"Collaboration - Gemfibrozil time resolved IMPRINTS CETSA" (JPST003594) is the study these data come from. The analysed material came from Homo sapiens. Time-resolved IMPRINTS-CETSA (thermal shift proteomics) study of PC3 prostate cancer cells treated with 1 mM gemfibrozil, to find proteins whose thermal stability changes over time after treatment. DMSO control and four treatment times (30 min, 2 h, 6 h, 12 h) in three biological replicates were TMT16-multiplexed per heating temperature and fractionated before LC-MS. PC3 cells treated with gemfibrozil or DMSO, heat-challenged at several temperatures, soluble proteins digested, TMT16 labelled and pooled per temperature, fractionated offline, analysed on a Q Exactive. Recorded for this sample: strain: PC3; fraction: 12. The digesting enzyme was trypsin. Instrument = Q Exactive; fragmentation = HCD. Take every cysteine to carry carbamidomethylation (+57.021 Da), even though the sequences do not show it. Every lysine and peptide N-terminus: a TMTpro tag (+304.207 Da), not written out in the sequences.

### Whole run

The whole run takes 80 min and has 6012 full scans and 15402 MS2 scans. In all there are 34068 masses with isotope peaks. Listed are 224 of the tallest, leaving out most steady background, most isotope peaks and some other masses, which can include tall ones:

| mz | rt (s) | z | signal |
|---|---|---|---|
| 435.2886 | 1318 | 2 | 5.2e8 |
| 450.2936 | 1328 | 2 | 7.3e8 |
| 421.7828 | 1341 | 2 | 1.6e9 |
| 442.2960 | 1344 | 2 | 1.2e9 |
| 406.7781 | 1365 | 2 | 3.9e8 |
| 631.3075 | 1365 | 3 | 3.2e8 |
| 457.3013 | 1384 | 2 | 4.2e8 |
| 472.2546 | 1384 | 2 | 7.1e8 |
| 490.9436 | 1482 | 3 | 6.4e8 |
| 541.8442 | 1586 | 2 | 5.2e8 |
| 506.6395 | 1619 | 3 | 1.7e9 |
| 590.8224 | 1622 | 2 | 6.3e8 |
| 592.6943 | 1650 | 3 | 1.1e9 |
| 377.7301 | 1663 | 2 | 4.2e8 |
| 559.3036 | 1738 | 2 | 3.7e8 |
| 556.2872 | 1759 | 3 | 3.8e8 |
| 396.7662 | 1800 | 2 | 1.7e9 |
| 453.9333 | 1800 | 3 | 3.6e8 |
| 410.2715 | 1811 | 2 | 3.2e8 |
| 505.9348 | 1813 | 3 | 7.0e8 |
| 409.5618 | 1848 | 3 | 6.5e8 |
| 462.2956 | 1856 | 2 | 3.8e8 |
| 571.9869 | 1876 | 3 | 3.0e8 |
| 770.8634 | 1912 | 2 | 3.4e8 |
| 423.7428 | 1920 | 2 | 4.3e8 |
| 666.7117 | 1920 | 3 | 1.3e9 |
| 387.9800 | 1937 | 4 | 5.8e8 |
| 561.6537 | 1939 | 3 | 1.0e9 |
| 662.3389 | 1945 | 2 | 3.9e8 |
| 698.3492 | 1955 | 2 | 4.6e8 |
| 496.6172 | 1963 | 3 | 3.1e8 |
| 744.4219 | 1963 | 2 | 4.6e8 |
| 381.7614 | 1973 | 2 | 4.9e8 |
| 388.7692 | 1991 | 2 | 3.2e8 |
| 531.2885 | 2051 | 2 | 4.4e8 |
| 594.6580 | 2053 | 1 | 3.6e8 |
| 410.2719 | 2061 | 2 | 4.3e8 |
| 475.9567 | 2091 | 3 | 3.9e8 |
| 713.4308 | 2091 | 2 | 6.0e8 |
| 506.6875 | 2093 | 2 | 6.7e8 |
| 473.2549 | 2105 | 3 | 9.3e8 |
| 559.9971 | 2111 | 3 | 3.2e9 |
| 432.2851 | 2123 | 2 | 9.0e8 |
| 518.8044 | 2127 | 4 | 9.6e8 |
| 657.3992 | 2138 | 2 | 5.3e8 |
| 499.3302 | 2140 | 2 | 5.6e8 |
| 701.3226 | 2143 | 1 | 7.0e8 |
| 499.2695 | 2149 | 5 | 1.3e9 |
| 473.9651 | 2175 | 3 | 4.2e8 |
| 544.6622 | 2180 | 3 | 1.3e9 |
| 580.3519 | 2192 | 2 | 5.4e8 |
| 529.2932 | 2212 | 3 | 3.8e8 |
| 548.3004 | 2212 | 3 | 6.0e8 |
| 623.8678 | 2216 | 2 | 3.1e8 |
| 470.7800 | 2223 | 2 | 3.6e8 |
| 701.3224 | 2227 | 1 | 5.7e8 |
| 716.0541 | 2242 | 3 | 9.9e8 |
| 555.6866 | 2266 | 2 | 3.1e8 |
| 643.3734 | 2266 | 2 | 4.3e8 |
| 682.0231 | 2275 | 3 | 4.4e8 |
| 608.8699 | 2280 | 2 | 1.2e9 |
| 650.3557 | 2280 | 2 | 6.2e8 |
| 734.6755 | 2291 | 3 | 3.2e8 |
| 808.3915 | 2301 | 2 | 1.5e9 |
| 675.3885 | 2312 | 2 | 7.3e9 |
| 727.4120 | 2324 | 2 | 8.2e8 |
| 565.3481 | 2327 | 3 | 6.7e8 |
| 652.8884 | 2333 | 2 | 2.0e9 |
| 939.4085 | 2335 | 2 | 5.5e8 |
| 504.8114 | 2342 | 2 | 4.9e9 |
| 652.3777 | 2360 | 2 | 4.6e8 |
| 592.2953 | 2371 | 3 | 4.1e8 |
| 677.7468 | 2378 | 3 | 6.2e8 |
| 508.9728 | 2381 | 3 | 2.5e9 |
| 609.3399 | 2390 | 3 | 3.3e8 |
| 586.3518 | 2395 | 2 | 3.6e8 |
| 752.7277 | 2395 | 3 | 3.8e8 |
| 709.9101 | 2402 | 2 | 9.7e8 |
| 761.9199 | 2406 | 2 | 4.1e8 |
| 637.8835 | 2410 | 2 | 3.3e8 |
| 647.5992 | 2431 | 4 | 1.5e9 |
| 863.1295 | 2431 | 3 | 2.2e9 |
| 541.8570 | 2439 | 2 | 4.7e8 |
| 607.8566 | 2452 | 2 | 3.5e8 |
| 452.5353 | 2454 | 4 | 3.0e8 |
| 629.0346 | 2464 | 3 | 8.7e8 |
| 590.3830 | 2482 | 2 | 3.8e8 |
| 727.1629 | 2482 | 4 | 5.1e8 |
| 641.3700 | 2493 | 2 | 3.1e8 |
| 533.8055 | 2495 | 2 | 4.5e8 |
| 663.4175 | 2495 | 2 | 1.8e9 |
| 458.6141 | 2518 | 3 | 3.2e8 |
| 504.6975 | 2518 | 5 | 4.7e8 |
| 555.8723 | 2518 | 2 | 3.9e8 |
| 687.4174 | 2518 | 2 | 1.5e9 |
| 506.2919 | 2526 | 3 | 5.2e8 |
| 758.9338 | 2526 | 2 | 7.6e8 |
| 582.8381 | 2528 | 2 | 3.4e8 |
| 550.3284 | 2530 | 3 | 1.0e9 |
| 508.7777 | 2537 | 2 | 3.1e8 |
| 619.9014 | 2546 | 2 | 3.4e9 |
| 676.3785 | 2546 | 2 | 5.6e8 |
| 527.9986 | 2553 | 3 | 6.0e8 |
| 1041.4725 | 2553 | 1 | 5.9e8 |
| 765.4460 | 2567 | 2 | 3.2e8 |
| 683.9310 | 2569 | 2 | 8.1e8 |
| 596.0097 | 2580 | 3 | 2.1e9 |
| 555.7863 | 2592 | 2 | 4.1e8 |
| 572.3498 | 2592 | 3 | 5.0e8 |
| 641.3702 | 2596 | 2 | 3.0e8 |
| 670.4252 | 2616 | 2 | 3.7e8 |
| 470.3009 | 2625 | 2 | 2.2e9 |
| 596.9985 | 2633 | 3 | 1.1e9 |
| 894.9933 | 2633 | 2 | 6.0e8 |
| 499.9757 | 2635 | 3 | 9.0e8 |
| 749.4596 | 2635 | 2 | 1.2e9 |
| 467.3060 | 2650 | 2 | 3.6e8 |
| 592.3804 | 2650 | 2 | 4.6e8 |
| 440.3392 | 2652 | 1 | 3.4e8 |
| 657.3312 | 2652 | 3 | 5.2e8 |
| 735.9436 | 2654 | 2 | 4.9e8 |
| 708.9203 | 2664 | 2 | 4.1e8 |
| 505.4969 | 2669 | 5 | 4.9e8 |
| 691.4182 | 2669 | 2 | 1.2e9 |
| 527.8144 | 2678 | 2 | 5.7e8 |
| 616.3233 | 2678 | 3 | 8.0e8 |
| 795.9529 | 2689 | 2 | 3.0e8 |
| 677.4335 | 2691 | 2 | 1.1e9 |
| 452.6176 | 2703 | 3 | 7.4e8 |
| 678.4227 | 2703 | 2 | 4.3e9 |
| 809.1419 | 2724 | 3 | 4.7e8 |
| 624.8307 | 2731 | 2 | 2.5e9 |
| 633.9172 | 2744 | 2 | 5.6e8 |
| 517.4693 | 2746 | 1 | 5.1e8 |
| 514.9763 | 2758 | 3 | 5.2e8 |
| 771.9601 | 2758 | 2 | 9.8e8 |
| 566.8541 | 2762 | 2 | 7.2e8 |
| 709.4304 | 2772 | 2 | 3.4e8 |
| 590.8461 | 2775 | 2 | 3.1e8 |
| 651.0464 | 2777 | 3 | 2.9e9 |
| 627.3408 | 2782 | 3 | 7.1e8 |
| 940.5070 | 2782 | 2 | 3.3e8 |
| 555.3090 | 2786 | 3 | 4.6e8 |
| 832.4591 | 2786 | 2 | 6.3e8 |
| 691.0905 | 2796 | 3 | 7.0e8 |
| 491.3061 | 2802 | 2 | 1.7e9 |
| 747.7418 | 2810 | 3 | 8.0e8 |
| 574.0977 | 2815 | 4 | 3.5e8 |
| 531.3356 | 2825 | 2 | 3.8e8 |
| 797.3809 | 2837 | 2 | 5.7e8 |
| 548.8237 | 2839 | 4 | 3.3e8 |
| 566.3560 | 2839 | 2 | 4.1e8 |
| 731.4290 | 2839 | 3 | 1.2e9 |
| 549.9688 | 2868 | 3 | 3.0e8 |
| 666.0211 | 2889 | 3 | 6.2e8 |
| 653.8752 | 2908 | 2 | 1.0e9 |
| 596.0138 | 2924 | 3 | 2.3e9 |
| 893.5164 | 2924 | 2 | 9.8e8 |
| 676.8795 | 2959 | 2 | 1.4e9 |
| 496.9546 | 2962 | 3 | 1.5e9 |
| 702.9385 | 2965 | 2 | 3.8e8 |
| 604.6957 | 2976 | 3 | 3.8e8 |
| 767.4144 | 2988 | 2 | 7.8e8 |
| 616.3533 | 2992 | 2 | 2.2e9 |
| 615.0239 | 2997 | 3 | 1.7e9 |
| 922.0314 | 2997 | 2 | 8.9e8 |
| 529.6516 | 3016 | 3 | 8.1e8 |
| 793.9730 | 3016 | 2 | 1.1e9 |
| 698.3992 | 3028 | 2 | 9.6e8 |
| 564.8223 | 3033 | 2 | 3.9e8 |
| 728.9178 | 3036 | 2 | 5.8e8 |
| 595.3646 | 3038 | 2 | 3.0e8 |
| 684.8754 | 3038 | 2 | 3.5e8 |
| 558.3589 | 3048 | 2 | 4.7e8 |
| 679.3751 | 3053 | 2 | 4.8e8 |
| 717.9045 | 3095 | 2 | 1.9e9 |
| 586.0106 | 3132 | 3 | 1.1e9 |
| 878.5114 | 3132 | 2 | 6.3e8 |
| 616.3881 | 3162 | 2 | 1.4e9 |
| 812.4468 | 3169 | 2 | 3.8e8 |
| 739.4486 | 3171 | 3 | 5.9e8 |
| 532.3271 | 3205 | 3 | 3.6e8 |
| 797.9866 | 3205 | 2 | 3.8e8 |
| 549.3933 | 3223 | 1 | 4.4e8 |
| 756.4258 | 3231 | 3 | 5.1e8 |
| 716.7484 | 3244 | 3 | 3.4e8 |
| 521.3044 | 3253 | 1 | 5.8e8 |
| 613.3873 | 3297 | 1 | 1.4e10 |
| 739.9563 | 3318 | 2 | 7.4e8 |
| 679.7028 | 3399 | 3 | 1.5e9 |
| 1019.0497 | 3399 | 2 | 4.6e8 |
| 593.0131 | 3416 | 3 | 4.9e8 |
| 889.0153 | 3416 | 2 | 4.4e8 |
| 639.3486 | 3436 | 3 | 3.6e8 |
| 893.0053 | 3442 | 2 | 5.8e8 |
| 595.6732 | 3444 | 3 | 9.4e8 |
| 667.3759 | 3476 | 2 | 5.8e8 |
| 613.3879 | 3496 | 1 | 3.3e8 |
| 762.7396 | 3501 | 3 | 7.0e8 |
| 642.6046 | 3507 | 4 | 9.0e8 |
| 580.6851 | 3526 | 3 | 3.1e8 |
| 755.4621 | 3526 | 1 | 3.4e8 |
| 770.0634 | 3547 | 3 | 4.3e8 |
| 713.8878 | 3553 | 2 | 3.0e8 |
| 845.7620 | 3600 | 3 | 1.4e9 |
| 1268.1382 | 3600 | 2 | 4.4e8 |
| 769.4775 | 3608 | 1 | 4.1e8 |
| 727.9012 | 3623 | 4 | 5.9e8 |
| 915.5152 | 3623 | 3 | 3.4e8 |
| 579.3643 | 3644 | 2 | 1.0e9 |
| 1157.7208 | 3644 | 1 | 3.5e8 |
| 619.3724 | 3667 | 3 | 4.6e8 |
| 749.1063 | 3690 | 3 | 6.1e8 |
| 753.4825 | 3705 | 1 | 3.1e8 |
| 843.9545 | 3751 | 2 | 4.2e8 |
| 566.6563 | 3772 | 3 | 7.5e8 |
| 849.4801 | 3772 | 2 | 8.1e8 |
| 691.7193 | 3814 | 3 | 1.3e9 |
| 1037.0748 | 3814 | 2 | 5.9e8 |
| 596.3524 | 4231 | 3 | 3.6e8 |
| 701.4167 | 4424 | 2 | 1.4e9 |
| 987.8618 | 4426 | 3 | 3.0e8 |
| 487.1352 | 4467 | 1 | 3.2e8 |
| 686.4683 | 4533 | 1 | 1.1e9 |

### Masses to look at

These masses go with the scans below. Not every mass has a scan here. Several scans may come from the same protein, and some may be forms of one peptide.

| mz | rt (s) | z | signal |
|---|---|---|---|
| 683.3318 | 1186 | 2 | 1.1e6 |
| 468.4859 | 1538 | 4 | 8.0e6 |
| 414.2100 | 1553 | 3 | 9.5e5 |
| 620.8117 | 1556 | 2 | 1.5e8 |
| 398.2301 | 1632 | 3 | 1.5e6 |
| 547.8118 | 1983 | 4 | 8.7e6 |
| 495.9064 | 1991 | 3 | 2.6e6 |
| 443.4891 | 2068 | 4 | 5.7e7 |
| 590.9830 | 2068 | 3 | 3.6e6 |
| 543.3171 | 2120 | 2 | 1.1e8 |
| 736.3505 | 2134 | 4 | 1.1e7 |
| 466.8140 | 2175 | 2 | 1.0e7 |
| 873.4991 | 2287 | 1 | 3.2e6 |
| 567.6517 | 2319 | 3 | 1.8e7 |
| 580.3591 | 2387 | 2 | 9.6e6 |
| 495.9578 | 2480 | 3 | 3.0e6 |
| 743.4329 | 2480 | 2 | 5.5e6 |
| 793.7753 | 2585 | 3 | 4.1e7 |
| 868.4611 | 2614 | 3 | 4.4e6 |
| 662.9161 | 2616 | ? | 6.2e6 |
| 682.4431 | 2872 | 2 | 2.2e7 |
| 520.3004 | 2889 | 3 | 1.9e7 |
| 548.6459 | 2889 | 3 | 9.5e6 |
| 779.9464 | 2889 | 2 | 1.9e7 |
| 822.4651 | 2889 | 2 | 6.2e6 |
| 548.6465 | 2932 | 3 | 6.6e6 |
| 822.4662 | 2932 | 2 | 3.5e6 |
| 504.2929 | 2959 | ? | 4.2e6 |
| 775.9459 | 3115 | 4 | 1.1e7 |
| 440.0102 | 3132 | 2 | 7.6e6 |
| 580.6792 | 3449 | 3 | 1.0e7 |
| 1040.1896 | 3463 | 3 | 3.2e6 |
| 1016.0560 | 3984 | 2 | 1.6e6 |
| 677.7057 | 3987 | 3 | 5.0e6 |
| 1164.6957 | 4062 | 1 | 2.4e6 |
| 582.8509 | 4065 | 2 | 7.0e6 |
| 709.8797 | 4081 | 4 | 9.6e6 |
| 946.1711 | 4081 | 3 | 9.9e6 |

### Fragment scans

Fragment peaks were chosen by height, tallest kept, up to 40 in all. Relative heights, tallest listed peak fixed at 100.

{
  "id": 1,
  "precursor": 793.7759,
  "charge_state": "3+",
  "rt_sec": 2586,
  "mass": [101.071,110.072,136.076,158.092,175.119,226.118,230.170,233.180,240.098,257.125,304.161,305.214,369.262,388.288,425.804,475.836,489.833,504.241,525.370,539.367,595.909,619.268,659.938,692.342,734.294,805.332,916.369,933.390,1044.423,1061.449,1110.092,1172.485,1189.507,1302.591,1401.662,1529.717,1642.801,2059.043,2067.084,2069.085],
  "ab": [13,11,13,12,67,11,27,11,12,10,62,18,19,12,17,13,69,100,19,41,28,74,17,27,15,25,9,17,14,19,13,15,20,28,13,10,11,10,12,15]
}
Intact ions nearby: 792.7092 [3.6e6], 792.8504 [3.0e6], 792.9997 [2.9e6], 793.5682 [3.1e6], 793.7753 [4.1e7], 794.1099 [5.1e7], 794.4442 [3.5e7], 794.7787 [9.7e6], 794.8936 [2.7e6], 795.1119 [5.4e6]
Sequences that fit:
- KIQVLQQQADDAEER, probability 99%
Annotated peaks: y1 = 175.12 | y2 = 304.16 | y4 = 504.24 | y5 = 619.27 | y6 = 734.29 | y7 = 805.33 | y8 = 933.39 | y9 = 1061.45 | y10 = 1189.51 | y11 = 1302.59 | y12 = 1401.66 | y13 = 1529.72 | y14 = 1642.80 | b1++ = 369.26 | b2++ = 425.80 | b3++ = 489.83 | b4++ = 539.37 | b5++ = 595.91 | b6++ = 659.94 | y1-NH3 = 158.09 | y8-NH3 = 916.37 | y9-NH3 = 1044.42 | y10-NH3 = 1172.49 | int(QQ) = 257.13 | Q immonium = 101.07 | whole tag = 305.21

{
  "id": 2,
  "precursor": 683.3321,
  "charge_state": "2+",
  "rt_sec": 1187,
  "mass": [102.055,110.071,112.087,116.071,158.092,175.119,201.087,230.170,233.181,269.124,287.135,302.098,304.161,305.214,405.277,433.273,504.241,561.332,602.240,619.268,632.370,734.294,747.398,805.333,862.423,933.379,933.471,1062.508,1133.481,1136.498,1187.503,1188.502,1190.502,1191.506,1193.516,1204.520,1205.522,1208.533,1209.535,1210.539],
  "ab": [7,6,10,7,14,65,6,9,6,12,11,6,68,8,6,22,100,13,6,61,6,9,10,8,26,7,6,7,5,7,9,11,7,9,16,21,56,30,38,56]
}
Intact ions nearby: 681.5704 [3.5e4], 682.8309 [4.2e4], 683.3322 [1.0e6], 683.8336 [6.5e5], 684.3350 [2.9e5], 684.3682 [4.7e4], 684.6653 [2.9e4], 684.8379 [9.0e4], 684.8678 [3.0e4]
Relative to scan 1, this peptide measures about 1013.66 Da lighter. Recurring here: scan 1's y1, y2, y4, y5, y6 and y7.
Sequences that fit:
- QQADDAEER, probability 99%
Annotated peaks: y1 = 175.12 | y2 = 304.16 | y4 = 504.24 | y5 = 619.27 | y6 = 734.29 | y7 = 805.33 | b1 = 433.27 | b2 = 561.33 | b3 = 632.37 | b4 = 747.40 | b5 = 862.42 | b7 = 1062.51 | y1-NH3 = 158.09 | y2-NH3 = 287.14 | y5-NH3 = 602.24 | a1 = 405.28 | int(AE) = 201.09 | int(ADD) = 302.10 | E immonium = 102.06 | R-NH3 immonium = 112.09 | whole tag = 305.21

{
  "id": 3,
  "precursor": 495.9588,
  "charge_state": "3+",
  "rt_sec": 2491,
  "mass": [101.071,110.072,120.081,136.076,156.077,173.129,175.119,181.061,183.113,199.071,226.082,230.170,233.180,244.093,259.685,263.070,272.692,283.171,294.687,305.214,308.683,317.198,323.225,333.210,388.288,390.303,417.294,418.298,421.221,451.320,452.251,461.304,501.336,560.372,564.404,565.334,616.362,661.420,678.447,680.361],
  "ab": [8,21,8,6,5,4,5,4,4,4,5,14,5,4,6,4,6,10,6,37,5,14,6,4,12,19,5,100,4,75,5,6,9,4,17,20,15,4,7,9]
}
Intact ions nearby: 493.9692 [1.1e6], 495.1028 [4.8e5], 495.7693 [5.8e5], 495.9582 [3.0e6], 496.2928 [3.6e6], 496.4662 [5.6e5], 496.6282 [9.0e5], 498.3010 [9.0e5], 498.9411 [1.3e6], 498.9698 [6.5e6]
Sequences that fit:
- LM(ox)DQNLK, probability 99%
Annotated peaks: y1 = 451.32 | y2 = 564.40 | y3 = 678.45 | b1 = 418.30 | b2 = 565.33 | b3 = 680.36 | y3-NH3 = 661.42 | b2-CH4SO = 501.34 | b3-CH4SO = 616.36 | a1 = 390.30 | int(DQ) = 244.09 | int(M(ox)D) = 263.07 | Q immonium = 101.07 | whole tag = 305.21

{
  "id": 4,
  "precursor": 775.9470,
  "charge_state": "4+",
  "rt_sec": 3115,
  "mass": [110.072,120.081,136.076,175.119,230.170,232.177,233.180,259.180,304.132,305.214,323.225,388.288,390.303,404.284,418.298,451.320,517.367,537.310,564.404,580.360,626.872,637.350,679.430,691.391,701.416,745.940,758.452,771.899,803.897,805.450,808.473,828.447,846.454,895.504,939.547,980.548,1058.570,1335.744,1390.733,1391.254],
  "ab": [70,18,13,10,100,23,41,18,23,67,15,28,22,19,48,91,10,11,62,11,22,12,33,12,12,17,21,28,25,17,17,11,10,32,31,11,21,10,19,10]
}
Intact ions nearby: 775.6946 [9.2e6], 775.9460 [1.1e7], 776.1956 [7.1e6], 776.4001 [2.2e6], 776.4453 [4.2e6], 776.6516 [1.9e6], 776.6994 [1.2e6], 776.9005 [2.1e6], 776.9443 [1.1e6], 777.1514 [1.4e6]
Sequences that fit:
- LKGTEDELDKYSEDLK at M+1, probability 99%
Annotated peaks: y1 = 451.32 | y2 = 564.40 | y3 = 679.43 | y4 = 808.47 | y5 = 895.50 | y6 = 1058.57 | y7++ = 745.94 | b1 = 418.30 | b6++ = 626.87 | b7++ = 691.39 | b9++ = 805.45 | a1 = 390.30 | Y immonium = 136.08 | whole tag = 305.21

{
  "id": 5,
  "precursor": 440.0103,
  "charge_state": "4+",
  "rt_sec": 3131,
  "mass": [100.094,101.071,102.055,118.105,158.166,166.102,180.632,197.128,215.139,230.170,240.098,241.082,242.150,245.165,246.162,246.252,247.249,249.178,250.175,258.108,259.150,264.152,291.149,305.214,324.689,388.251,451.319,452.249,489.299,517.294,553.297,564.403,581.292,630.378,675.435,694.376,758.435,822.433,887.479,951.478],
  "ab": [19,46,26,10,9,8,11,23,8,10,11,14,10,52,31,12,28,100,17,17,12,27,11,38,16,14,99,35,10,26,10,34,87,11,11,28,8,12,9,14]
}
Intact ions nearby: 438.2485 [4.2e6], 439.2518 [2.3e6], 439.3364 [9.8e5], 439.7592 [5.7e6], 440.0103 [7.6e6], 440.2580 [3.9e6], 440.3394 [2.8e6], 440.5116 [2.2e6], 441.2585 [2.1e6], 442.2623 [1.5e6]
Sequences that fit:
- M(ox)ELQEIQLK at M+1, probability 80%
- M(ox)EIQEIQLK at M+1, probability 15%
Annotated peaks (first sequence): y1 = 451.32 | y2 = 564.40 | b1 = 452.25 | b2 = 581.29 | b3 = 694.38 | b4 = 822.43 | b5 = 951.48 | y3-NH3 = 675.44 | b2-CH4SO = 517.29 | b3-CH4SO = 630.38 | b4-CH4SO = 758.44 | b5-CH4SO = 887.48 | a2 = 553.30 | Q immonium = 101.07 | E immonium = 102.06 | whole tag = 305.21

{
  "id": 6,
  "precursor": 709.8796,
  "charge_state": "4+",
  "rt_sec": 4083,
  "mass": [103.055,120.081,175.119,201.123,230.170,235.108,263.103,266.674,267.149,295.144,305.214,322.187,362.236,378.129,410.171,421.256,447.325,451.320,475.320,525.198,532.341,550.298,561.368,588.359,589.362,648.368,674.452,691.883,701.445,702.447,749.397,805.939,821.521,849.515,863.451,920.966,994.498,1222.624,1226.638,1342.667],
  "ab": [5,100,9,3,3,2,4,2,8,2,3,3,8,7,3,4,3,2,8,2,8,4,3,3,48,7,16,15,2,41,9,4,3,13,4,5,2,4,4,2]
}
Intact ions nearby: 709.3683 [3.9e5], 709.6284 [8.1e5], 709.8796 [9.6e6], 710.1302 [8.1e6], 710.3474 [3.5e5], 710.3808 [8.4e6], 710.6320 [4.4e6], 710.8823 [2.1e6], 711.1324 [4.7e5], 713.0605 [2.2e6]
Sequences that fit:
- GIGGIFFDDLDSPSKEEVFR, probability 99%
Annotated peaks: y1 = 175.12 | y2 = 322.19 | y3 = 421.26 | y4 = 550.30 | y8++ = 648.37 | y9++ = 691.88 | y10++ = 749.40 | y11++ = 805.94 | y12++ = 863.45 | y13++ = 920.97 | y14++ = 994.50 | b1 = 362.24 | b2 = 475.32 | b3 = 532.34 | b4 = 589.36 | b5 = 702.45 | b6 = 849.52 | b9 = 1226.64 | a2 = 447.33 | a4 = 561.37 | a5 = 674.45 | a6 = 821.52 | int(FD-CO) = 235.11 | int(FD) = 263.10 | int(FF-CO) = 267.15 | int(FF) = 295.14 | int(FDD) = 378.13 | int(FFD) = 410.17 | int(FFDD) = 525.20 | F immonium = 120.08 | whole tag = 305.21

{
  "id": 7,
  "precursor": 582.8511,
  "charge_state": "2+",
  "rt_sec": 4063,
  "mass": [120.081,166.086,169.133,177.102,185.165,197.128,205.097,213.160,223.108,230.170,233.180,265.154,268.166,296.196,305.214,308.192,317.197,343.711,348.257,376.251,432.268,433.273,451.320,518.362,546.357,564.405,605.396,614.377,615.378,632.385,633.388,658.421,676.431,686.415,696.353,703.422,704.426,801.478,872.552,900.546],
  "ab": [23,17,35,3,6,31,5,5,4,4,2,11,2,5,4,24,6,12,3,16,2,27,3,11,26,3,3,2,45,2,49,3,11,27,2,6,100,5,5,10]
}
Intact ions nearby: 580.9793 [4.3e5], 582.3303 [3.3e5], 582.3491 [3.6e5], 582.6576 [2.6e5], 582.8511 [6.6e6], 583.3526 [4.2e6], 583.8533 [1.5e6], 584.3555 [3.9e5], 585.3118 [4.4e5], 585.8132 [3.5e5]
Sequences that fit:
- AGISAPVVF, probability 99%
Annotated peaks: y1 = 166.09 | y2 = 265.15 | b1 = 376.25 | b2 = 433.27 | b3 = 546.36 | b4 = 633.39 | b5 = 704.43 | b6 = 801.48 | b7 = 900.55 | b4-H2O = 615.38 | b5-H2O = 686.42 | a1 = 348.26 | a3 = 518.36 | a4 = 605.40 | a5 = 676.43 | a7 = 872.55 | int(PV-CO) = 169.13 | int(PV) = 197.13 | int(APV) = 268.17 | int(PVV) = 296.20 | F immonium = 120.08 | whole tag = 305.21

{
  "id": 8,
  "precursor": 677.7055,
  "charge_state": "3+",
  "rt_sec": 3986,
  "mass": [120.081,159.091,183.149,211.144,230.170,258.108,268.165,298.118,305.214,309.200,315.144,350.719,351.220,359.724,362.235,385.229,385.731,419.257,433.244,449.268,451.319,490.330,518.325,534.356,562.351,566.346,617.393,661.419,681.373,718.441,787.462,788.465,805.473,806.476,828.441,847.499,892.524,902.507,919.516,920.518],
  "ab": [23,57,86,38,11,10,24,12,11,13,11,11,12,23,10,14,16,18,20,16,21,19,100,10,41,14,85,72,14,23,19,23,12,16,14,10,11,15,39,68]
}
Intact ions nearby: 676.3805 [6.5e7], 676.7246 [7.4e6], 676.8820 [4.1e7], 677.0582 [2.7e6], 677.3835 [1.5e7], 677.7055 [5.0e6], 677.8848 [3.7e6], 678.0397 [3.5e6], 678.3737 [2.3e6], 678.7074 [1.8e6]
Sequences that fit:
- GSIVWQEVFDDK, probability 99%
Annotated peaks: y1 = 451.32 | y2 = 566.35 | y3 = 681.37 | y4 = 828.44 | b1 = 362.24 | b2 = 449.27 | b3 = 562.35 | b4 = 661.42 | b5 = 847.50 | a3 = 534.36 | F immonium = 120.08 | W immonium = 159.09 | whole tag = 305.21

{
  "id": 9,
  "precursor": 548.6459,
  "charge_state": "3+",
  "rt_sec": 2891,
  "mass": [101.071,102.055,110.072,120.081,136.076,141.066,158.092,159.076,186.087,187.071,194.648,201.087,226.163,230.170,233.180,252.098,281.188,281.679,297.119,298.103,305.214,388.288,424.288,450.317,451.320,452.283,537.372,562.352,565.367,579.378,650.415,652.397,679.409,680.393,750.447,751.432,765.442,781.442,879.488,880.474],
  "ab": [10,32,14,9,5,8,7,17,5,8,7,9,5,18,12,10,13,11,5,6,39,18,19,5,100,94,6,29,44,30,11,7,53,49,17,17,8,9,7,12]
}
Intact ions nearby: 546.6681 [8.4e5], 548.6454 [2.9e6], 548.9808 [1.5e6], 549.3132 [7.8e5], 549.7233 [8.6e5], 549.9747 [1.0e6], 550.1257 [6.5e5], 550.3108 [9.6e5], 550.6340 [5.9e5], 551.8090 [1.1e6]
Sequences that fit:
- FLNAEN(deam)AQK, probability 95%
- FLN(deam)AENAQK, probability 5%
Annotated peaks (first sequence): y1 = 451.32 | y1++ = 226.16 | y2 = 579.38 | y3 = 650.42 | y4 = 765.44 | b1 = 452.28 | b2 = 565.37 | b3 = 679.41 | b4 = 750.45 | b5 = 879.49 | y2-NH3 = 562.35 | y2-NH3++ = 281.68 | a1 = 424.29 | a2 = 537.37 | int(NA-CO) = 158.09 | int(N(deam)A-CO) = 159.08 | int(NA) = 186.09 | int(N(deam)A) = 187.07 | int(AE) = 201.09 | Q immonium = 101.07 | E immonium = 102.06 | F immonium = 120.08 | whole tag = 305.21

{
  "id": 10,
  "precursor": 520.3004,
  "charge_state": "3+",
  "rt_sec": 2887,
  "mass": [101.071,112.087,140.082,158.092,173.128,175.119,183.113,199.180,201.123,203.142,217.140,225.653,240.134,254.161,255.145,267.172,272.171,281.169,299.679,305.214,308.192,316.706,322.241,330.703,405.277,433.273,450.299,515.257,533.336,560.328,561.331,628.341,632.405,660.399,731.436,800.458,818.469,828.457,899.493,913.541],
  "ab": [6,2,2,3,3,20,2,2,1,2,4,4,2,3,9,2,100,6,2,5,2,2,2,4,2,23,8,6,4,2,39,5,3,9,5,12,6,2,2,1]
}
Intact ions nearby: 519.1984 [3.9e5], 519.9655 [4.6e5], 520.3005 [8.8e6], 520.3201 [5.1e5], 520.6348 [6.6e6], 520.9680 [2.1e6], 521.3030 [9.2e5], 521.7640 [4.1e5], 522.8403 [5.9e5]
Sequences that fit:
- QQVASLIGADPR, probability 99%
Annotated peaks: y1 = 175.12 | y2 = 272.17 | y5 = 515.26 | y6 = 628.34 | y8 = 828.46 | y9 = 899.49 | b1 = 433.27 | b2 = 561.33 | b3 = 660.40 | b4 = 731.44 | b5 = 818.47 | y1-NH3 = 158.09 | y2-H2O = 254.16 | y2-NH3 = 255.15 | b5-H2O = 800.46 | b6-H2O = 913.54 | a1 = 405.28 | a2 = 533.34 | a3 = 632.41 | int(SL-CO) = 173.13 | int(SL-H2O) = 183.11 | int(SL) = 201.12 | Q immonium = 101.07 | R-NH3 immonium = 112.09 | whole tag = 305.21

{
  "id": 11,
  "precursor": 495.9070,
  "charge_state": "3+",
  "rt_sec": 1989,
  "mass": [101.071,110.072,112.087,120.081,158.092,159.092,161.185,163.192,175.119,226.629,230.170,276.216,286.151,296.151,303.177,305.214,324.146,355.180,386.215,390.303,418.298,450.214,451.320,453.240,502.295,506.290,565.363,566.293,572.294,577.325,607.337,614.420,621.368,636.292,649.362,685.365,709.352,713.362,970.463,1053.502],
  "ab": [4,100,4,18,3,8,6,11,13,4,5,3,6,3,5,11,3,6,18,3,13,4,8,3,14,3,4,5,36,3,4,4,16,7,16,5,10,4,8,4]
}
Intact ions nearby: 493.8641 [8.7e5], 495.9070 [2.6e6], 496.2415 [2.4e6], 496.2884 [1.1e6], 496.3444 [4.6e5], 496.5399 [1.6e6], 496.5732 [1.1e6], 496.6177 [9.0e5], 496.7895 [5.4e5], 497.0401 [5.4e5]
Sequences that fit:
- M(ox)GGFHWM(ox)QR, probability 99%
Annotated peaks: y1 = 175.12 | y2 = 303.18 | y3 = 450.21 | y4 = 636.29 | b3 = 566.29 | b4 = 713.36 | y1-NH3 = 158.09 | y2-NH3 = 286.15 | y3-CH4SO = 386.22 | y4-CH4SO = 572.29 | y5-CH4SO = 709.35 | y8-CH4SO = 970.46 | b3-CH4SO = 502.30 | b4-CH4SO = 649.36 | a4 = 685.37 | int(HW-CO) = 296.15 | int(HW) = 324.15 | Q immonium = 101.07 | H immonium = 110.07 | R-NH3 immonium = 112.09 | F immonium = 120.08 | W immonium = 159.09 | whole tag = 305.21

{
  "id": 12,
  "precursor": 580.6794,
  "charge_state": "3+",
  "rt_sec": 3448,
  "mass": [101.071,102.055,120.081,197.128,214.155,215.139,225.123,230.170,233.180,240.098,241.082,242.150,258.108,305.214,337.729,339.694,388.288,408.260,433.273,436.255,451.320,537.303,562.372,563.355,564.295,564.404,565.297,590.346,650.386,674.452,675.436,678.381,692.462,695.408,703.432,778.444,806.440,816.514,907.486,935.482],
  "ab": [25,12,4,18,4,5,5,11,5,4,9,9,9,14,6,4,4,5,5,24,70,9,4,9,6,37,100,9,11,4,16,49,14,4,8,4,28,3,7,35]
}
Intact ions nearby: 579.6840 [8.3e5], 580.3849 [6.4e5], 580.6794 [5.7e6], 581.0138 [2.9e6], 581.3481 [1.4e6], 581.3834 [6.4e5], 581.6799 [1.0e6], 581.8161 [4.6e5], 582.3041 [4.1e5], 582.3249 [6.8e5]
Sequences that fit:
- MELQEIQLK, probability 60%
- MEIQEIQLK, probability 40%
Annotated peaks (first sequence): y1 = 451.32 | y2 = 564.40 | y3 = 692.46 | b1 = 436.26 | b2 = 565.30 | b3 = 678.38 | b4 = 806.44 | b5 = 935.48 | y3-H2O = 674.45 | y3-NH3 = 675.44 | a1 = 408.26 | a2 = 537.30 | a3 = 650.39 | a4 = 778.44 | a5 = 907.49 | int(LQ-CO) = 214.16 | int(QE-H2O) = 240.10 | int(LQ) = 242.15 | int(QE) = 258.11 | Q immonium = 101.07 | E immonium = 102.06 | whole tag = 305.21

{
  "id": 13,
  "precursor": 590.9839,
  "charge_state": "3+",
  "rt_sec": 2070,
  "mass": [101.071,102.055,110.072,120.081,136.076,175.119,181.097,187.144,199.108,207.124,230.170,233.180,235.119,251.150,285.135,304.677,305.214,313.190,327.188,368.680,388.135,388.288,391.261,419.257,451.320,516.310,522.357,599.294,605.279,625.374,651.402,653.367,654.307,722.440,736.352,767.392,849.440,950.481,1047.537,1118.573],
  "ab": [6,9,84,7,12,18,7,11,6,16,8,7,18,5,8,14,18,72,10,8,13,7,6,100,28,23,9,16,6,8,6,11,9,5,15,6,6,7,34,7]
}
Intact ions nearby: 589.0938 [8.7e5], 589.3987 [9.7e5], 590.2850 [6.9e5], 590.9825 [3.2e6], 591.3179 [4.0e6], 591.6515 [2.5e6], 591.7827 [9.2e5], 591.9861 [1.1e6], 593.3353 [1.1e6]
Sequences that fit:
- NPHAPTIHFNYR, probability 99%
Annotated peaks: y1 = 175.12 | y4 = 599.29 | y5 = 736.35 | y5++ = 368.68 | y6 = 849.44 | y7 = 950.48 | y8 = 1047.54 | y9 = 1118.57 | b1 = 419.26 | b2 = 516.31 | b3 = 653.37 | b3++ = 327.19 | a1 = 391.26 | a3 = 625.37 | int(PT-H2O) = 181.10 | int(PT) = 199.11 | int(PH-CO) = 207.12 | int(PH) = 235.12 | int(IH) = 251.15 | int(HF) = 285.14 | H immonium = 110.07 | F immonium = 120.08 | Y immonium = 136.08 | whole tag = 305.21

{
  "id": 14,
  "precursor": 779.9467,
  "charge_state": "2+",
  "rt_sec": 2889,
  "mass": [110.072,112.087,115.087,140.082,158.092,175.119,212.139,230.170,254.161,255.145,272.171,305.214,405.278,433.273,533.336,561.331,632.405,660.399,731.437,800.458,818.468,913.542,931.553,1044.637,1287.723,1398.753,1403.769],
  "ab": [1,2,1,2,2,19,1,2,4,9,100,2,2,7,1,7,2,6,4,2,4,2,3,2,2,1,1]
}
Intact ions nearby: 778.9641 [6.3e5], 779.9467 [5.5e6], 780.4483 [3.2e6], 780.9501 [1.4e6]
The same neutral mass as scan 10, in a different charge state and at about the same time. Recurring here: that scan's b1, b2, b3, b4, b5, y1 and y2.
Sequences that fit:
- QQVASLIGADPR, probability 99%
Annotated peaks: y1 = 175.12 | y2 = 272.17 | b1 = 433.27 | b2 = 561.33 | b3 = 660.40 | b4 = 731.44 | b5 = 818.47 | b6 = 931.55 | b7 = 1044.64 | b10 = 1287.72 | y1-NH3 = 158.09 | y2-H2O = 254.16 | y2-NH3 = 255.15 | b5-H2O = 800.46 | b6-H2O = 913.54 | a1 = 405.28 | a2 = 533.34 | a3 = 632.41 | R-NH3 immonium = 112.09 | whole tag = 305.21

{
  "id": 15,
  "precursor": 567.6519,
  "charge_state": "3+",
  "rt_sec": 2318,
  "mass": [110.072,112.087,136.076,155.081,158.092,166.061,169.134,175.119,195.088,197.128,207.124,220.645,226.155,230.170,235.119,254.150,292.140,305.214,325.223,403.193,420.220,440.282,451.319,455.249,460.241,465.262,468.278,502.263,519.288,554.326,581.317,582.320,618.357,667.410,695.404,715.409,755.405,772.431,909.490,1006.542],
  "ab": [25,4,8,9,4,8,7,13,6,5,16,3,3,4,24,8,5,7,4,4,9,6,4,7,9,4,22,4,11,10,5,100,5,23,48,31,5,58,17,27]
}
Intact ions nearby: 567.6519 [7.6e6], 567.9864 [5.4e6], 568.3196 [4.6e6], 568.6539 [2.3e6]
Sequences that fit:
- YNIPHGPVVGSTR, probability 99%
Annotated peaks: y1 = 175.12 | y4 = 420.22 | y5 = 519.29 | y6 = 618.36 | y7 = 715.41 | y8 = 772.43 | y9 = 909.49 | y9++ = 455.25 | y10 = 1006.54 | b1 = 468.28 | b2 = 582.32 | b3 = 695.40 | b5++ = 465.26 | y1-NH3 = 158.09 | y4-NH3 = 403.19 | y5-NH3 = 502.26 | y8-NH3 = 755.41 | a1 = 440.28 | a2 = 554.33 | a3 = 667.41 | int(GP) = 155.08 | int(PV-CO) = 169.13 | int(HG) = 195.09 | int(PV) = 197.13 | int(PH-CO) = 207.12 | int(PH) = 235.12 | int(GPV) = 254.15 | int(PHG) = 292.14 | H immonium = 110.07 | R-NH3 immonium = 112.09 | Y immonium = 136.08 | whole tag = 305.21

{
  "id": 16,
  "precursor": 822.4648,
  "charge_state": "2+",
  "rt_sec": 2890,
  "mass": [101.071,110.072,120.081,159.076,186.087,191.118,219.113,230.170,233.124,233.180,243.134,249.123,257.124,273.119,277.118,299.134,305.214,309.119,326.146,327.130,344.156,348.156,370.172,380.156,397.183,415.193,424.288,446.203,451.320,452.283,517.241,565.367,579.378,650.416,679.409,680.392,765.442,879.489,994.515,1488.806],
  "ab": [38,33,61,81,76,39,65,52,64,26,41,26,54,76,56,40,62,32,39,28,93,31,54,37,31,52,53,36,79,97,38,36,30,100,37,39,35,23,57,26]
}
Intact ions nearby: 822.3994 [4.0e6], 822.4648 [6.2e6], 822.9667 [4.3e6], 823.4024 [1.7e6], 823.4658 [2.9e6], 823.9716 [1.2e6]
Same neutral mass as scan 9, in a different charge state and at about the same time. Recurring here: that scan's b1, b2, b3, b5, y1, y2, y3 and y4.
Sequences that fit:
- FLNAEN(deam)AQK, probability 99%
Annotated peaks: y1 = 451.32 | y2 = 579.38 | y3 = 650.42 | y4 = 765.44 | b1 = 452.28 | b2 = 565.37 | b3 = 679.41 | b5 = 879.49 | b6 = 994.52 | a1 = 424.29 | Q immonium = 101.07 | F immonium = 120.08 | whole tag = 305.21

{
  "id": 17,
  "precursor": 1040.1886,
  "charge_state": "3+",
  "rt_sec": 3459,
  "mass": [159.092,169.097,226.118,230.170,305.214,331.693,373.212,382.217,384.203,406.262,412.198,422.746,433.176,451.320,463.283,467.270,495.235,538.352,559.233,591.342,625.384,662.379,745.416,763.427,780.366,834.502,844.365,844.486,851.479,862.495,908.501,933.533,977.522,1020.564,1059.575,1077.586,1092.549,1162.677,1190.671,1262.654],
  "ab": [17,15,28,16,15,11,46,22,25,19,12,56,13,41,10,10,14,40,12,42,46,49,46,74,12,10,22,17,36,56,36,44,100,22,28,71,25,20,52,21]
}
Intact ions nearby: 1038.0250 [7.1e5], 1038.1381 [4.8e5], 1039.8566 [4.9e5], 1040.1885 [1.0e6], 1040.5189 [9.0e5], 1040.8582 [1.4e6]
Sequences that fit: no confident match

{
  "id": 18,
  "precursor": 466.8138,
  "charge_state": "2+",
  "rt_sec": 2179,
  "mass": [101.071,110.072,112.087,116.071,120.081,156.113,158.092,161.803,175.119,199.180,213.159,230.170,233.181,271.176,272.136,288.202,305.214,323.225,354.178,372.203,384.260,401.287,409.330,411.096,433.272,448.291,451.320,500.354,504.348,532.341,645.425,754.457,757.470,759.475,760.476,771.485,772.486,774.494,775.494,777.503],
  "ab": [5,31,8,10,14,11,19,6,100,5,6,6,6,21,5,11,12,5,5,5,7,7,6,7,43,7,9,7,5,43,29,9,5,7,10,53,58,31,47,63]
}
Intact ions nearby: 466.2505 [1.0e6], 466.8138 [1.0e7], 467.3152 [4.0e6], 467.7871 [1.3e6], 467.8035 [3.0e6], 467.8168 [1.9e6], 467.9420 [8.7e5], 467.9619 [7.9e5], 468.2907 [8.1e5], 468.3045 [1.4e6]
Sequences that fit: no reliable match

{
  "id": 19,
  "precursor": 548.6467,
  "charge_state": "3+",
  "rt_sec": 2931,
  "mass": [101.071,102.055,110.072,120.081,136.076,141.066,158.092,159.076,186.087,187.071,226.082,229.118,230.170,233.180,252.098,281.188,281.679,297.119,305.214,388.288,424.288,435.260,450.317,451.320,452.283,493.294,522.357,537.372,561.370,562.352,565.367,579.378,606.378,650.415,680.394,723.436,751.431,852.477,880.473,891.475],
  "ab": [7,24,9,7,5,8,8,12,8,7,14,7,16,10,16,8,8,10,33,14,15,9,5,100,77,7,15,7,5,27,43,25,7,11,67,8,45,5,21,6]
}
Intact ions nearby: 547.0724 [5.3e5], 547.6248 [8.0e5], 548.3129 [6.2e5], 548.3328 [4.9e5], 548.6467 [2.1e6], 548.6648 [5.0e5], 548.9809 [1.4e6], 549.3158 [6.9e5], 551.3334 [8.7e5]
The same precursor as scan 9. A modification may sit on another residue here, which would move the fragments between the two sites. Shared peaks include that scan's b1, b2, y1, y2 and y3.
Sequences that fit:
- FLN(deam)AENAQK, probability 99%
Annotated peaks: y1 = 451.32 | y2 = 579.38 | y3 = 650.42 | b1 = 452.28 | b2 = 565.37 | b3 = 680.39 | b4 = 751.43 | b5 = 880.47 | y2-H2O = 561.37 | y2-NH3 = 562.35 | y2-NH3++ = 281.68 | a1 = 424.29 | a2 = 537.37 | a4 = 723.44 | a5 = 852.48 | int(NA-CO) = 158.09 | int(N(deam)A-CO) = 159.08 | int(NA) = 186.09 | int(N(deam)A) = 187.07 | int(LN(deam)) = 229.12 | Q immonium = 101.07 | E immonium = 102.06 | F immonium = 120.08 | whole tag = 305.21

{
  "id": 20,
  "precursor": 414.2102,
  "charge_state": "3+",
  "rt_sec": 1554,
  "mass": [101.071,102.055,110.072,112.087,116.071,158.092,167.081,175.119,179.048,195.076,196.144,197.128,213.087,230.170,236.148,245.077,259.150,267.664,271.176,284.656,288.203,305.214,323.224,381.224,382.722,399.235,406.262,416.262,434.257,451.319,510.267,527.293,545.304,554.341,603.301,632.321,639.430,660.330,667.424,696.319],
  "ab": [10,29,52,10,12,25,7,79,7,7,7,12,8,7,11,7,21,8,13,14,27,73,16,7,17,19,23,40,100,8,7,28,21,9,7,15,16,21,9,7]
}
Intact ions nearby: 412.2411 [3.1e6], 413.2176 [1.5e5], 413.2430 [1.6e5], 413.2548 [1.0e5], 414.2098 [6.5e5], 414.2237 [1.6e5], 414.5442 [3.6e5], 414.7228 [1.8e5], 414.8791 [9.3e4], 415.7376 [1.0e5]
Sequences that fit:
- EM(ox)DEQIR, probability 99%
Annotated peaks: y1 = 175.12 | y2 = 288.20 | y3 = 416.26 | y4 = 545.30 | y5 = 660.33 | b1 = 434.26 | b3 = 696.32 | y1-NH3 = 158.09 | y2-NH3 = 271.18 | y3-NH3 = 399.24 | y4-H2O = 527.29 | b3-CH4SO = 632.32 | a1 = 406.26 | int(DE) = 245.08 | Q immonium = 101.07 | E immonium = 102.06 | R-NH3 immonium = 112.09 | whole tag = 305.21

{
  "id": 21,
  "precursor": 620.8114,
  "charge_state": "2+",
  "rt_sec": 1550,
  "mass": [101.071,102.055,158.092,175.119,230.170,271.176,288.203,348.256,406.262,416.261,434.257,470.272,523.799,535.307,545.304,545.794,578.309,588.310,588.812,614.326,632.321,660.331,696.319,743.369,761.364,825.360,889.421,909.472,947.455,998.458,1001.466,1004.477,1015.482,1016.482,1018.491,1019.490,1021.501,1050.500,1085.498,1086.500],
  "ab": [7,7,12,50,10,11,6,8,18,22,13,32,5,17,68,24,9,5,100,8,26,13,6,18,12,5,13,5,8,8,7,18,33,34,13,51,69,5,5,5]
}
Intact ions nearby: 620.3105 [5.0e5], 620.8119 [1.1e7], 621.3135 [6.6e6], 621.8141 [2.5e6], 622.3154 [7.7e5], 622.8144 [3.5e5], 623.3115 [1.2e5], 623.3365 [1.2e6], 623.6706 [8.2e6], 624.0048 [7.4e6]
The same neutral mass as scan 20, in a different charge state and at about the same time. Recurring here: that scan's b1, b3, y1, y2, y3, y4 and y5.
Sequences that fit:
- EM(ox)DEQIR, probability 99%
Annotated peaks: y1 = 175.12 | y2 = 288.20 | y3 = 416.26 | y4 = 545.30 | y5 = 660.33 | b1 = 434.26 | b3 = 696.32 | b4 = 825.36 | y1-NH3 = 158.09 | y2-NH3 = 271.18 | y6-CH4SO = 743.37 | b3-CH4SO = 632.32 | b4-CH4SO = 761.36 | b5-CH4SO = 889.42 | a1 = 406.26 | precursor-CH4SO++ = 588.81 | Q immonium = 101.07 | E immonium = 102.06

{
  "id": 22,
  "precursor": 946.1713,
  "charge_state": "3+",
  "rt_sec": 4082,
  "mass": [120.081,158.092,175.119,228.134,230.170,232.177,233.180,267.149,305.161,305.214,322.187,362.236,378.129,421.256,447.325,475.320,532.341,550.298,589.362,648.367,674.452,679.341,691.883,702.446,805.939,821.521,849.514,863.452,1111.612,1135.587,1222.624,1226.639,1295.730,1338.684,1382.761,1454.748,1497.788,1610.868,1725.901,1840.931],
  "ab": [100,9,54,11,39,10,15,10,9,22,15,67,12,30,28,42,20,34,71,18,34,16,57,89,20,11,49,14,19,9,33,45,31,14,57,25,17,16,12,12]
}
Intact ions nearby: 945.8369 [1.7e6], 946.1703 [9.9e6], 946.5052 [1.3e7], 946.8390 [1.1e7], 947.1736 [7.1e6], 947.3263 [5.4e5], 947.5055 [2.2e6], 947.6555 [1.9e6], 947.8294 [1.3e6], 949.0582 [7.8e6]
The same neutral mass as scan 6, at another charge and at about the same time. Recurring here: that scan's y1, y2, y3, y4, y8++, y9++, y11++ and y12++.
Sequences that fit:
- GIGGIFFDDLDSPSKEEVFR, probability 99%
Annotated peaks: y1 = 175.12 | y2 = 322.19 | y3 = 421.26 | y4 = 550.30 | y5 = 679.34 | y8 = 1295.73 | y8++ = 648.37 | y9 = 1382.76 | y9++ = 691.88 | y10 = 1497.79 | y11 = 1610.87 | y11++ = 805.94 | y12 = 1725.90 | y12++ = 863.45 | y13 = 1840.93 | b1 = 362.24 | b2 = 475.32 | b3 = 532.34 | b4 = 589.36 | b5 = 702.45 | b6 = 849.51 | b8 = 1111.61 | b9 = 1226.64 | b11 = 1454.75 | y1-NH3 = 158.09 | y2-NH3 = 305.16 | b16-NH3++ = 1135.59 | a2 = 447.33 | a5 = 674.45 | a6 = 821.52 | int(IGG) = 228.13 | int(FDD) = 378.13 | F immonium = 120.08 | whole tag = 305.21

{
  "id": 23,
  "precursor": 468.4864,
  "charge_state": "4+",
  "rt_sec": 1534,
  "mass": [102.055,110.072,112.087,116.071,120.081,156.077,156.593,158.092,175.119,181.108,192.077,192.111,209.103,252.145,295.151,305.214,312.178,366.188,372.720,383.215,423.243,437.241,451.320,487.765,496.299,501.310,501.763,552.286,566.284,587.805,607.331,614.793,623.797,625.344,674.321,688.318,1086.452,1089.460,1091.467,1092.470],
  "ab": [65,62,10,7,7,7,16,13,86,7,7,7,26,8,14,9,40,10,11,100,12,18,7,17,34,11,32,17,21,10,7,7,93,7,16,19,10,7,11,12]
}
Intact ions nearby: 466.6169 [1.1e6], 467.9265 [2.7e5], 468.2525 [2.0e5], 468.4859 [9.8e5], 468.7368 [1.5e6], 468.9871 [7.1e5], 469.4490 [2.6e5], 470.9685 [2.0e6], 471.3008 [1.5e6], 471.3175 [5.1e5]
Sequences that fit:
- GRPEEEEDELAHR, probability 99%
Annotated peaks: y1 = 175.12 | y2 = 312.18 | y2++ = 156.59 | y3 = 383.22 | y3++ = 192.11 | y4 = 496.30 | y5 = 625.34 | b4++ = 372.72 | b5++ = 437.24 | b6++ = 501.76 | b7++ = 566.28 | b8++ = 623.80 | b9++ = 688.32 | y1-NH3 = 158.09 | y2-NH3 = 295.15 | y3-NH3 = 366.19 | y5-H2O = 607.33 | b2-NH3 = 501.31 | b8-H2O++ = 614.79 | int(AH-CO) = 181.11 | int(AH) = 209.10 | E immonium = 102.06 | H immonium = 110.07 | R-NH3 immonium = 112.09 | whole tag = 305.21

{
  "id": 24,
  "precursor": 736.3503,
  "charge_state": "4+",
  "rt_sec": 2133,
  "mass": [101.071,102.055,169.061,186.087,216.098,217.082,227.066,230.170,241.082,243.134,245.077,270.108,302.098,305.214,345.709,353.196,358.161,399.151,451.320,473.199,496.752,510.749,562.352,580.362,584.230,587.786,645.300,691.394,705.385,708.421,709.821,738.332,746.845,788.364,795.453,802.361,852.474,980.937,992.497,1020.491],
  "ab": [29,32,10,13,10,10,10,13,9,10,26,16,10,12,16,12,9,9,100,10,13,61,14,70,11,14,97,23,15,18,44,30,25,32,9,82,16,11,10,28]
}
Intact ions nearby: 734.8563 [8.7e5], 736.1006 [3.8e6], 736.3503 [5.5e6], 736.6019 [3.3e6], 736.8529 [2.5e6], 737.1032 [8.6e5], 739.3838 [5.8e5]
Sequences that fit:
- REDEGEPGDEGQLEDEGSQEK at M+1, probability 99%
Annotated peaks: y1 = 451.32 | y2 = 580.36 | y3 = 708.42 | y4 = 795.45 | y5 = 852.47 | b3 = 705.39 | b3++ = 353.20 | b6 = 1020.49 | b6++ = 510.75 | b8++ = 587.79 | b9++ = 645.30 | b10++ = 709.82 | b11++ = 738.33 | b12++ = 802.36 | b15++ = 980.94 | y2-H2O = 562.35 | y3-NH3 = 691.39 | y3-H2O++ = 345.71 | a6 = 992.50 | int(GQ) = 186.09 | int(SQ) = 216.10 | int(ED-CO) = 217.08 | int(ED-H2O) = 227.07 | int(LE) = 243.13 | int(ED) = 245.08 | int(PGD) = 270.11 | int(DEG) = 302.10 | int(LED) = 358.16 | int(EPGD) = 399.15 | int(PGDEGQ) = 584.23 | Q immonium = 101.07 | E immonium = 102.06 | whole tag = 305.21

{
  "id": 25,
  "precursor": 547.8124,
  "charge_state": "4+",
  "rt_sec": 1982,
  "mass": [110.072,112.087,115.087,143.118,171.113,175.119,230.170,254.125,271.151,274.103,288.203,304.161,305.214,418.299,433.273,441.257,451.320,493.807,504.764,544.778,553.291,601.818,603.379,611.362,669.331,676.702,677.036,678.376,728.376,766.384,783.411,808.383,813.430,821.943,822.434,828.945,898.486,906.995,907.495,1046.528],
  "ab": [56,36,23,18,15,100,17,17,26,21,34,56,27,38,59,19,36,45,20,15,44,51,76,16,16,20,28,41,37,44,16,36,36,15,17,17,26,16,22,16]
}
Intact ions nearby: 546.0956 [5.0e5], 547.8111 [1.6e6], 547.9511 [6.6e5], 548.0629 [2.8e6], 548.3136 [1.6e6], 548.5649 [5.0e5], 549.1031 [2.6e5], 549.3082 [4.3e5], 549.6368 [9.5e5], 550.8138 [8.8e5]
Sequences that fit:
- AGLGLGGRPPPQPPREER, probability 99%
Annotated peaks: y1 = 175.12 | y2 = 304.16 | y6 = 783.41 | y8++ = 504.76 | y9++ = 553.29 | y10++ = 601.82 | y15++ = 821.94 | y17++ = 907.00 | b2 = 433.27 | b4 = 603.38 | b8++ = 493.81 | y5-NH3 = 669.33 | y6-NH3 = 766.38 | y9-NH3++ = 544.78 | y13-NH3++ = 728.38 | y15-NH3++ = 813.43 | y17-NH3++ = 898.49 | int(GL-CO) = 143.12 | int(GL) = 171.11 | int(GGR) = 271.15 | R-NH3 immonium = 112.09 | whole tag = 305.21 | y17++ isotope = 907.50

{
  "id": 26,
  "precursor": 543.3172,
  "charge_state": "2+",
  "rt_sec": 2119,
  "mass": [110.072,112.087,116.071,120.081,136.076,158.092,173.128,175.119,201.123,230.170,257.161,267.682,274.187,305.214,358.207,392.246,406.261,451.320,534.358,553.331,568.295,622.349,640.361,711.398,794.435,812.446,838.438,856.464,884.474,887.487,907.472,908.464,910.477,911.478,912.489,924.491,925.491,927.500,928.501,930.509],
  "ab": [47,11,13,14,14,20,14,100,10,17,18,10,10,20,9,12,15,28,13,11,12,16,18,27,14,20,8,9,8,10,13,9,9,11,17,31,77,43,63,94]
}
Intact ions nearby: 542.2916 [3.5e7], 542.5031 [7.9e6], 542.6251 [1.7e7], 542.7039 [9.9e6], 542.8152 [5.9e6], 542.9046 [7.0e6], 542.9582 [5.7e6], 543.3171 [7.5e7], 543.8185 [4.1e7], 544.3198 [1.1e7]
Sequences that fit:
- TFSATVR, probability 99%
Annotated peaks: y1 = 175.12 | y2 = 274.19 | b1 = 406.26 | b2 = 553.33 | b3 = 640.36 | b4 = 711.40 | b5 = 812.45 | y1-NH3 = 158.09 | y2-NH3 = 257.16 | y3-NH3 = 358.21 | b3-H2O = 622.35 | b5-H2O = 794.44 | R-NH3 immonium = 112.09 | F immonium = 120.08 | whole tag = 305.21

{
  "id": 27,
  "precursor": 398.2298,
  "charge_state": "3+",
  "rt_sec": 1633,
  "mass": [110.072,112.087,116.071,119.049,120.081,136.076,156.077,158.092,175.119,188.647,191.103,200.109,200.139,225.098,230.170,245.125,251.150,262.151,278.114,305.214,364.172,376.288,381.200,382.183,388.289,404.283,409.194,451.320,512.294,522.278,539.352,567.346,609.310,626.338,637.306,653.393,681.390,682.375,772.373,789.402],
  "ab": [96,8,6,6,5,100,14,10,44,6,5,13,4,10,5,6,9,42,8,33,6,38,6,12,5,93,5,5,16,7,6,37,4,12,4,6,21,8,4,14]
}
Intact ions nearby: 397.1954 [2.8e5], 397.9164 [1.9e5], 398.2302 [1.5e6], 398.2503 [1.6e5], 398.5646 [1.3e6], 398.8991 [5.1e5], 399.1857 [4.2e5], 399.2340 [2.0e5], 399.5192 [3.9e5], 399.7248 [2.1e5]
Sequences that fit:
- VYNIHSR, probability 99%
Annotated peaks: y1 = 175.12 | y2 = 262.15 | y3++ = 200.11 | y4 = 512.29 | y5 = 626.34 | y6 = 789.40 | b1 = 404.28 | b2 = 567.35 | b3 = 681.39 | y1-NH3 = 158.09 | y2-NH3 = 245.13 | y3-H2O = 381.20 | y3-NH3 = 382.18 | y3-H2O++ = 191.10 | y5-NH3 = 609.31 | y6-NH3 = 772.37 | a1 = 376.29 | a2 = 539.35 | a3 = 653.39 | int(HS) = 225.10 | int(IH) = 251.15 | int(YN) = 278.11 | H immonium = 110.07 | R-NH3 immonium = 112.09 | Y immonium = 136.08 | whole tag = 305.21

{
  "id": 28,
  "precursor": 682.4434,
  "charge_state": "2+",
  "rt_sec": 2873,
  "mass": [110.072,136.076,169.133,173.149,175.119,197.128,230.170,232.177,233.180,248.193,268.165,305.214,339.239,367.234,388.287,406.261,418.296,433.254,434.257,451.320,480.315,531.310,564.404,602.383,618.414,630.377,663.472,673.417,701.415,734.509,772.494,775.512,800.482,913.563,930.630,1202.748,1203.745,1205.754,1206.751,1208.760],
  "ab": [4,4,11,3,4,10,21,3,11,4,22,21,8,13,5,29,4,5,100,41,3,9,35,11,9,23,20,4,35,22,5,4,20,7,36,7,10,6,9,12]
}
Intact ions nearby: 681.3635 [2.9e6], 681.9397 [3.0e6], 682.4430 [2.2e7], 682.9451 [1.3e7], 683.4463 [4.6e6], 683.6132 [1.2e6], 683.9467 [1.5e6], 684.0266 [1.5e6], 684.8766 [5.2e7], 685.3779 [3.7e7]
Sequences that fit:
- EPVAVLK, probability 99%
Annotated peaks: y1 = 451.32 | y2 = 564.40 | y3 = 663.47 | y4 = 734.51 | y6 = 930.63 | b1 = 434.26 | b2 = 531.31 | b3 = 630.38 | b4 = 701.42 | b5 = 800.48 | b6 = 913.56 | a1 = 406.26 | a3 = 602.38 | a4 = 673.42 | int(PV-CO) = 169.13 | int(PV) = 197.13 | int(PVA) = 268.17 | int(PVAV) = 367.23 | int(PVAVL) = 480.32 | whole tag = 305.21

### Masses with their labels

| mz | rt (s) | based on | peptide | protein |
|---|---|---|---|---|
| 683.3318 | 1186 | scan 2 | QQADDAEER | TPM3 (or a close relative) |
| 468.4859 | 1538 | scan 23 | GRPEEEEDELAHR | CPOX |
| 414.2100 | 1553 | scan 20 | EM(ox)DEQIR | TPM3 (or a close relative) |
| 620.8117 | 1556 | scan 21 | EM(ox)DEQIR | TPM3 (or a close relative) |
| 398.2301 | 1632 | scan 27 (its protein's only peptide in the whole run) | VYNIHSR | BRI3 (rests on one peptide) |
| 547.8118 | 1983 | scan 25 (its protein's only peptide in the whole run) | AGLGLGGRPPPQPPREER | C1orf122 (rests on one peptide) |
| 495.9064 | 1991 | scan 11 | M(ox)GGFHWM(ox)QR | TCEAL3 (or a close relative) |
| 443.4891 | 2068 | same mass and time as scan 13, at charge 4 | NPHAPTIHFNYR | CPOX |
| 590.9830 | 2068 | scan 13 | NPHAPTIHFNYR | CPOX |
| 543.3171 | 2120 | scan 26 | TFSATVR | CARHSP1 |
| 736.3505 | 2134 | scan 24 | REDEGEPGDEGQLEDEGSQEK at M+1 | TCEAL3 |
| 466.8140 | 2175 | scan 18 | unknown | - |
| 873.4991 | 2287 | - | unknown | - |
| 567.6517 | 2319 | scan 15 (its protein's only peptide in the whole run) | YNIPHGPVVGSTR | EMD (rests on one peptide) |
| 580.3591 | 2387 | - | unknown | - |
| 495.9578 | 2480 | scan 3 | LM(ox)DQNLK | TPM3 (or a close relative) |
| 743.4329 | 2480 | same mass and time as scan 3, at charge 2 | LM(ox)DQNLK | TPM3 (or a close relative) |
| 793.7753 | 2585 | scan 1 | KIQVLQQQADDAEER | TPM3 (or a close relative) |
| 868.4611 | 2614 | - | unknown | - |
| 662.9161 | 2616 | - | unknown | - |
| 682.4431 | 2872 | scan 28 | EPVAVLK | HEXB |
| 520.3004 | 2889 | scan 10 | QQVASLIGADPR | NFS1 |
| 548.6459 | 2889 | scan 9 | FLNAEN(deam)AQK (site uncertain) | RANBP1 |
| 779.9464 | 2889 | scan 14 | QQVASLIGADPR | NFS1 |
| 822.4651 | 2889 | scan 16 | FLNAEN(deam)AQK | RANBP1 |
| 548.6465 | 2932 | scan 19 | FLN(deam)AENAQK | RANBP1 |
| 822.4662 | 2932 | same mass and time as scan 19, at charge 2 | FLN(deam)AENAQK | RANBP1 |
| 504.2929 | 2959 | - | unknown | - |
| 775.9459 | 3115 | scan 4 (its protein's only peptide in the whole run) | LKGTEDELDKYSEDLK at M+1 | TPM4 (rests on one peptide) |
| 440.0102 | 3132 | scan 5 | M(ox)ELQEIQLK at M+1 (I or L uncertain) | TPM3 (or a close relative) |
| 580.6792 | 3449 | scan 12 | MELQEIQLK (I or L uncertain) | TPM3 (or a close relative) |
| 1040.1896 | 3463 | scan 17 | unknown | - |
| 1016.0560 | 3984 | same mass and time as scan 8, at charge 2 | GSIVWQEVFDDK | HEXB |
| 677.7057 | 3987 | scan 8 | GSIVWQEVFDDK | HEXB |
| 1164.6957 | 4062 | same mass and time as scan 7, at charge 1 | AGISAPVVF | TP53RK |
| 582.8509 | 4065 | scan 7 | AGISAPVVF | TP53RK |
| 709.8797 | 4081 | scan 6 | GIGGIFFDDLDSPSKEEVFR | CPOX |
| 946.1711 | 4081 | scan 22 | GIGGIFFDDLDSPSKEEVFR | CPOX |

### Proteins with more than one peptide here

- Scans 1, 2, 3, 5, 12, 20 and 21: 5 peptides of Isoform 2 of Tropomyosin alpha-3 chain (TPM3, P06753-2). These scans cover residues 13-27, 105-113 and 156-169 of its 248 residues. Each could also come from a close relative.
- Scans 6, 13, 22 and 23: 3 peptides of Oxygen-dependent coproporphyrinogen-III oxidase, mitochondrial (CPOX, P36551). These scans cover residues 114-126, 251-262 and 333-352 of its 454 residues.
- Scans 8 and 28: 2 peptides of Beta-hexosaminidase subunit beta (HEXB, P07686). These scans cover residues 155-161 and 401-412 of its 556 residues.
- Scans 11 and 24: 2 peptides of Transcription elongation factor A protein-like 3 (TCEAL3, Q969E4). These scans cover residues 48-68 and 159-167 of its 200 residues. 1 of the peptides could also come from a close relative.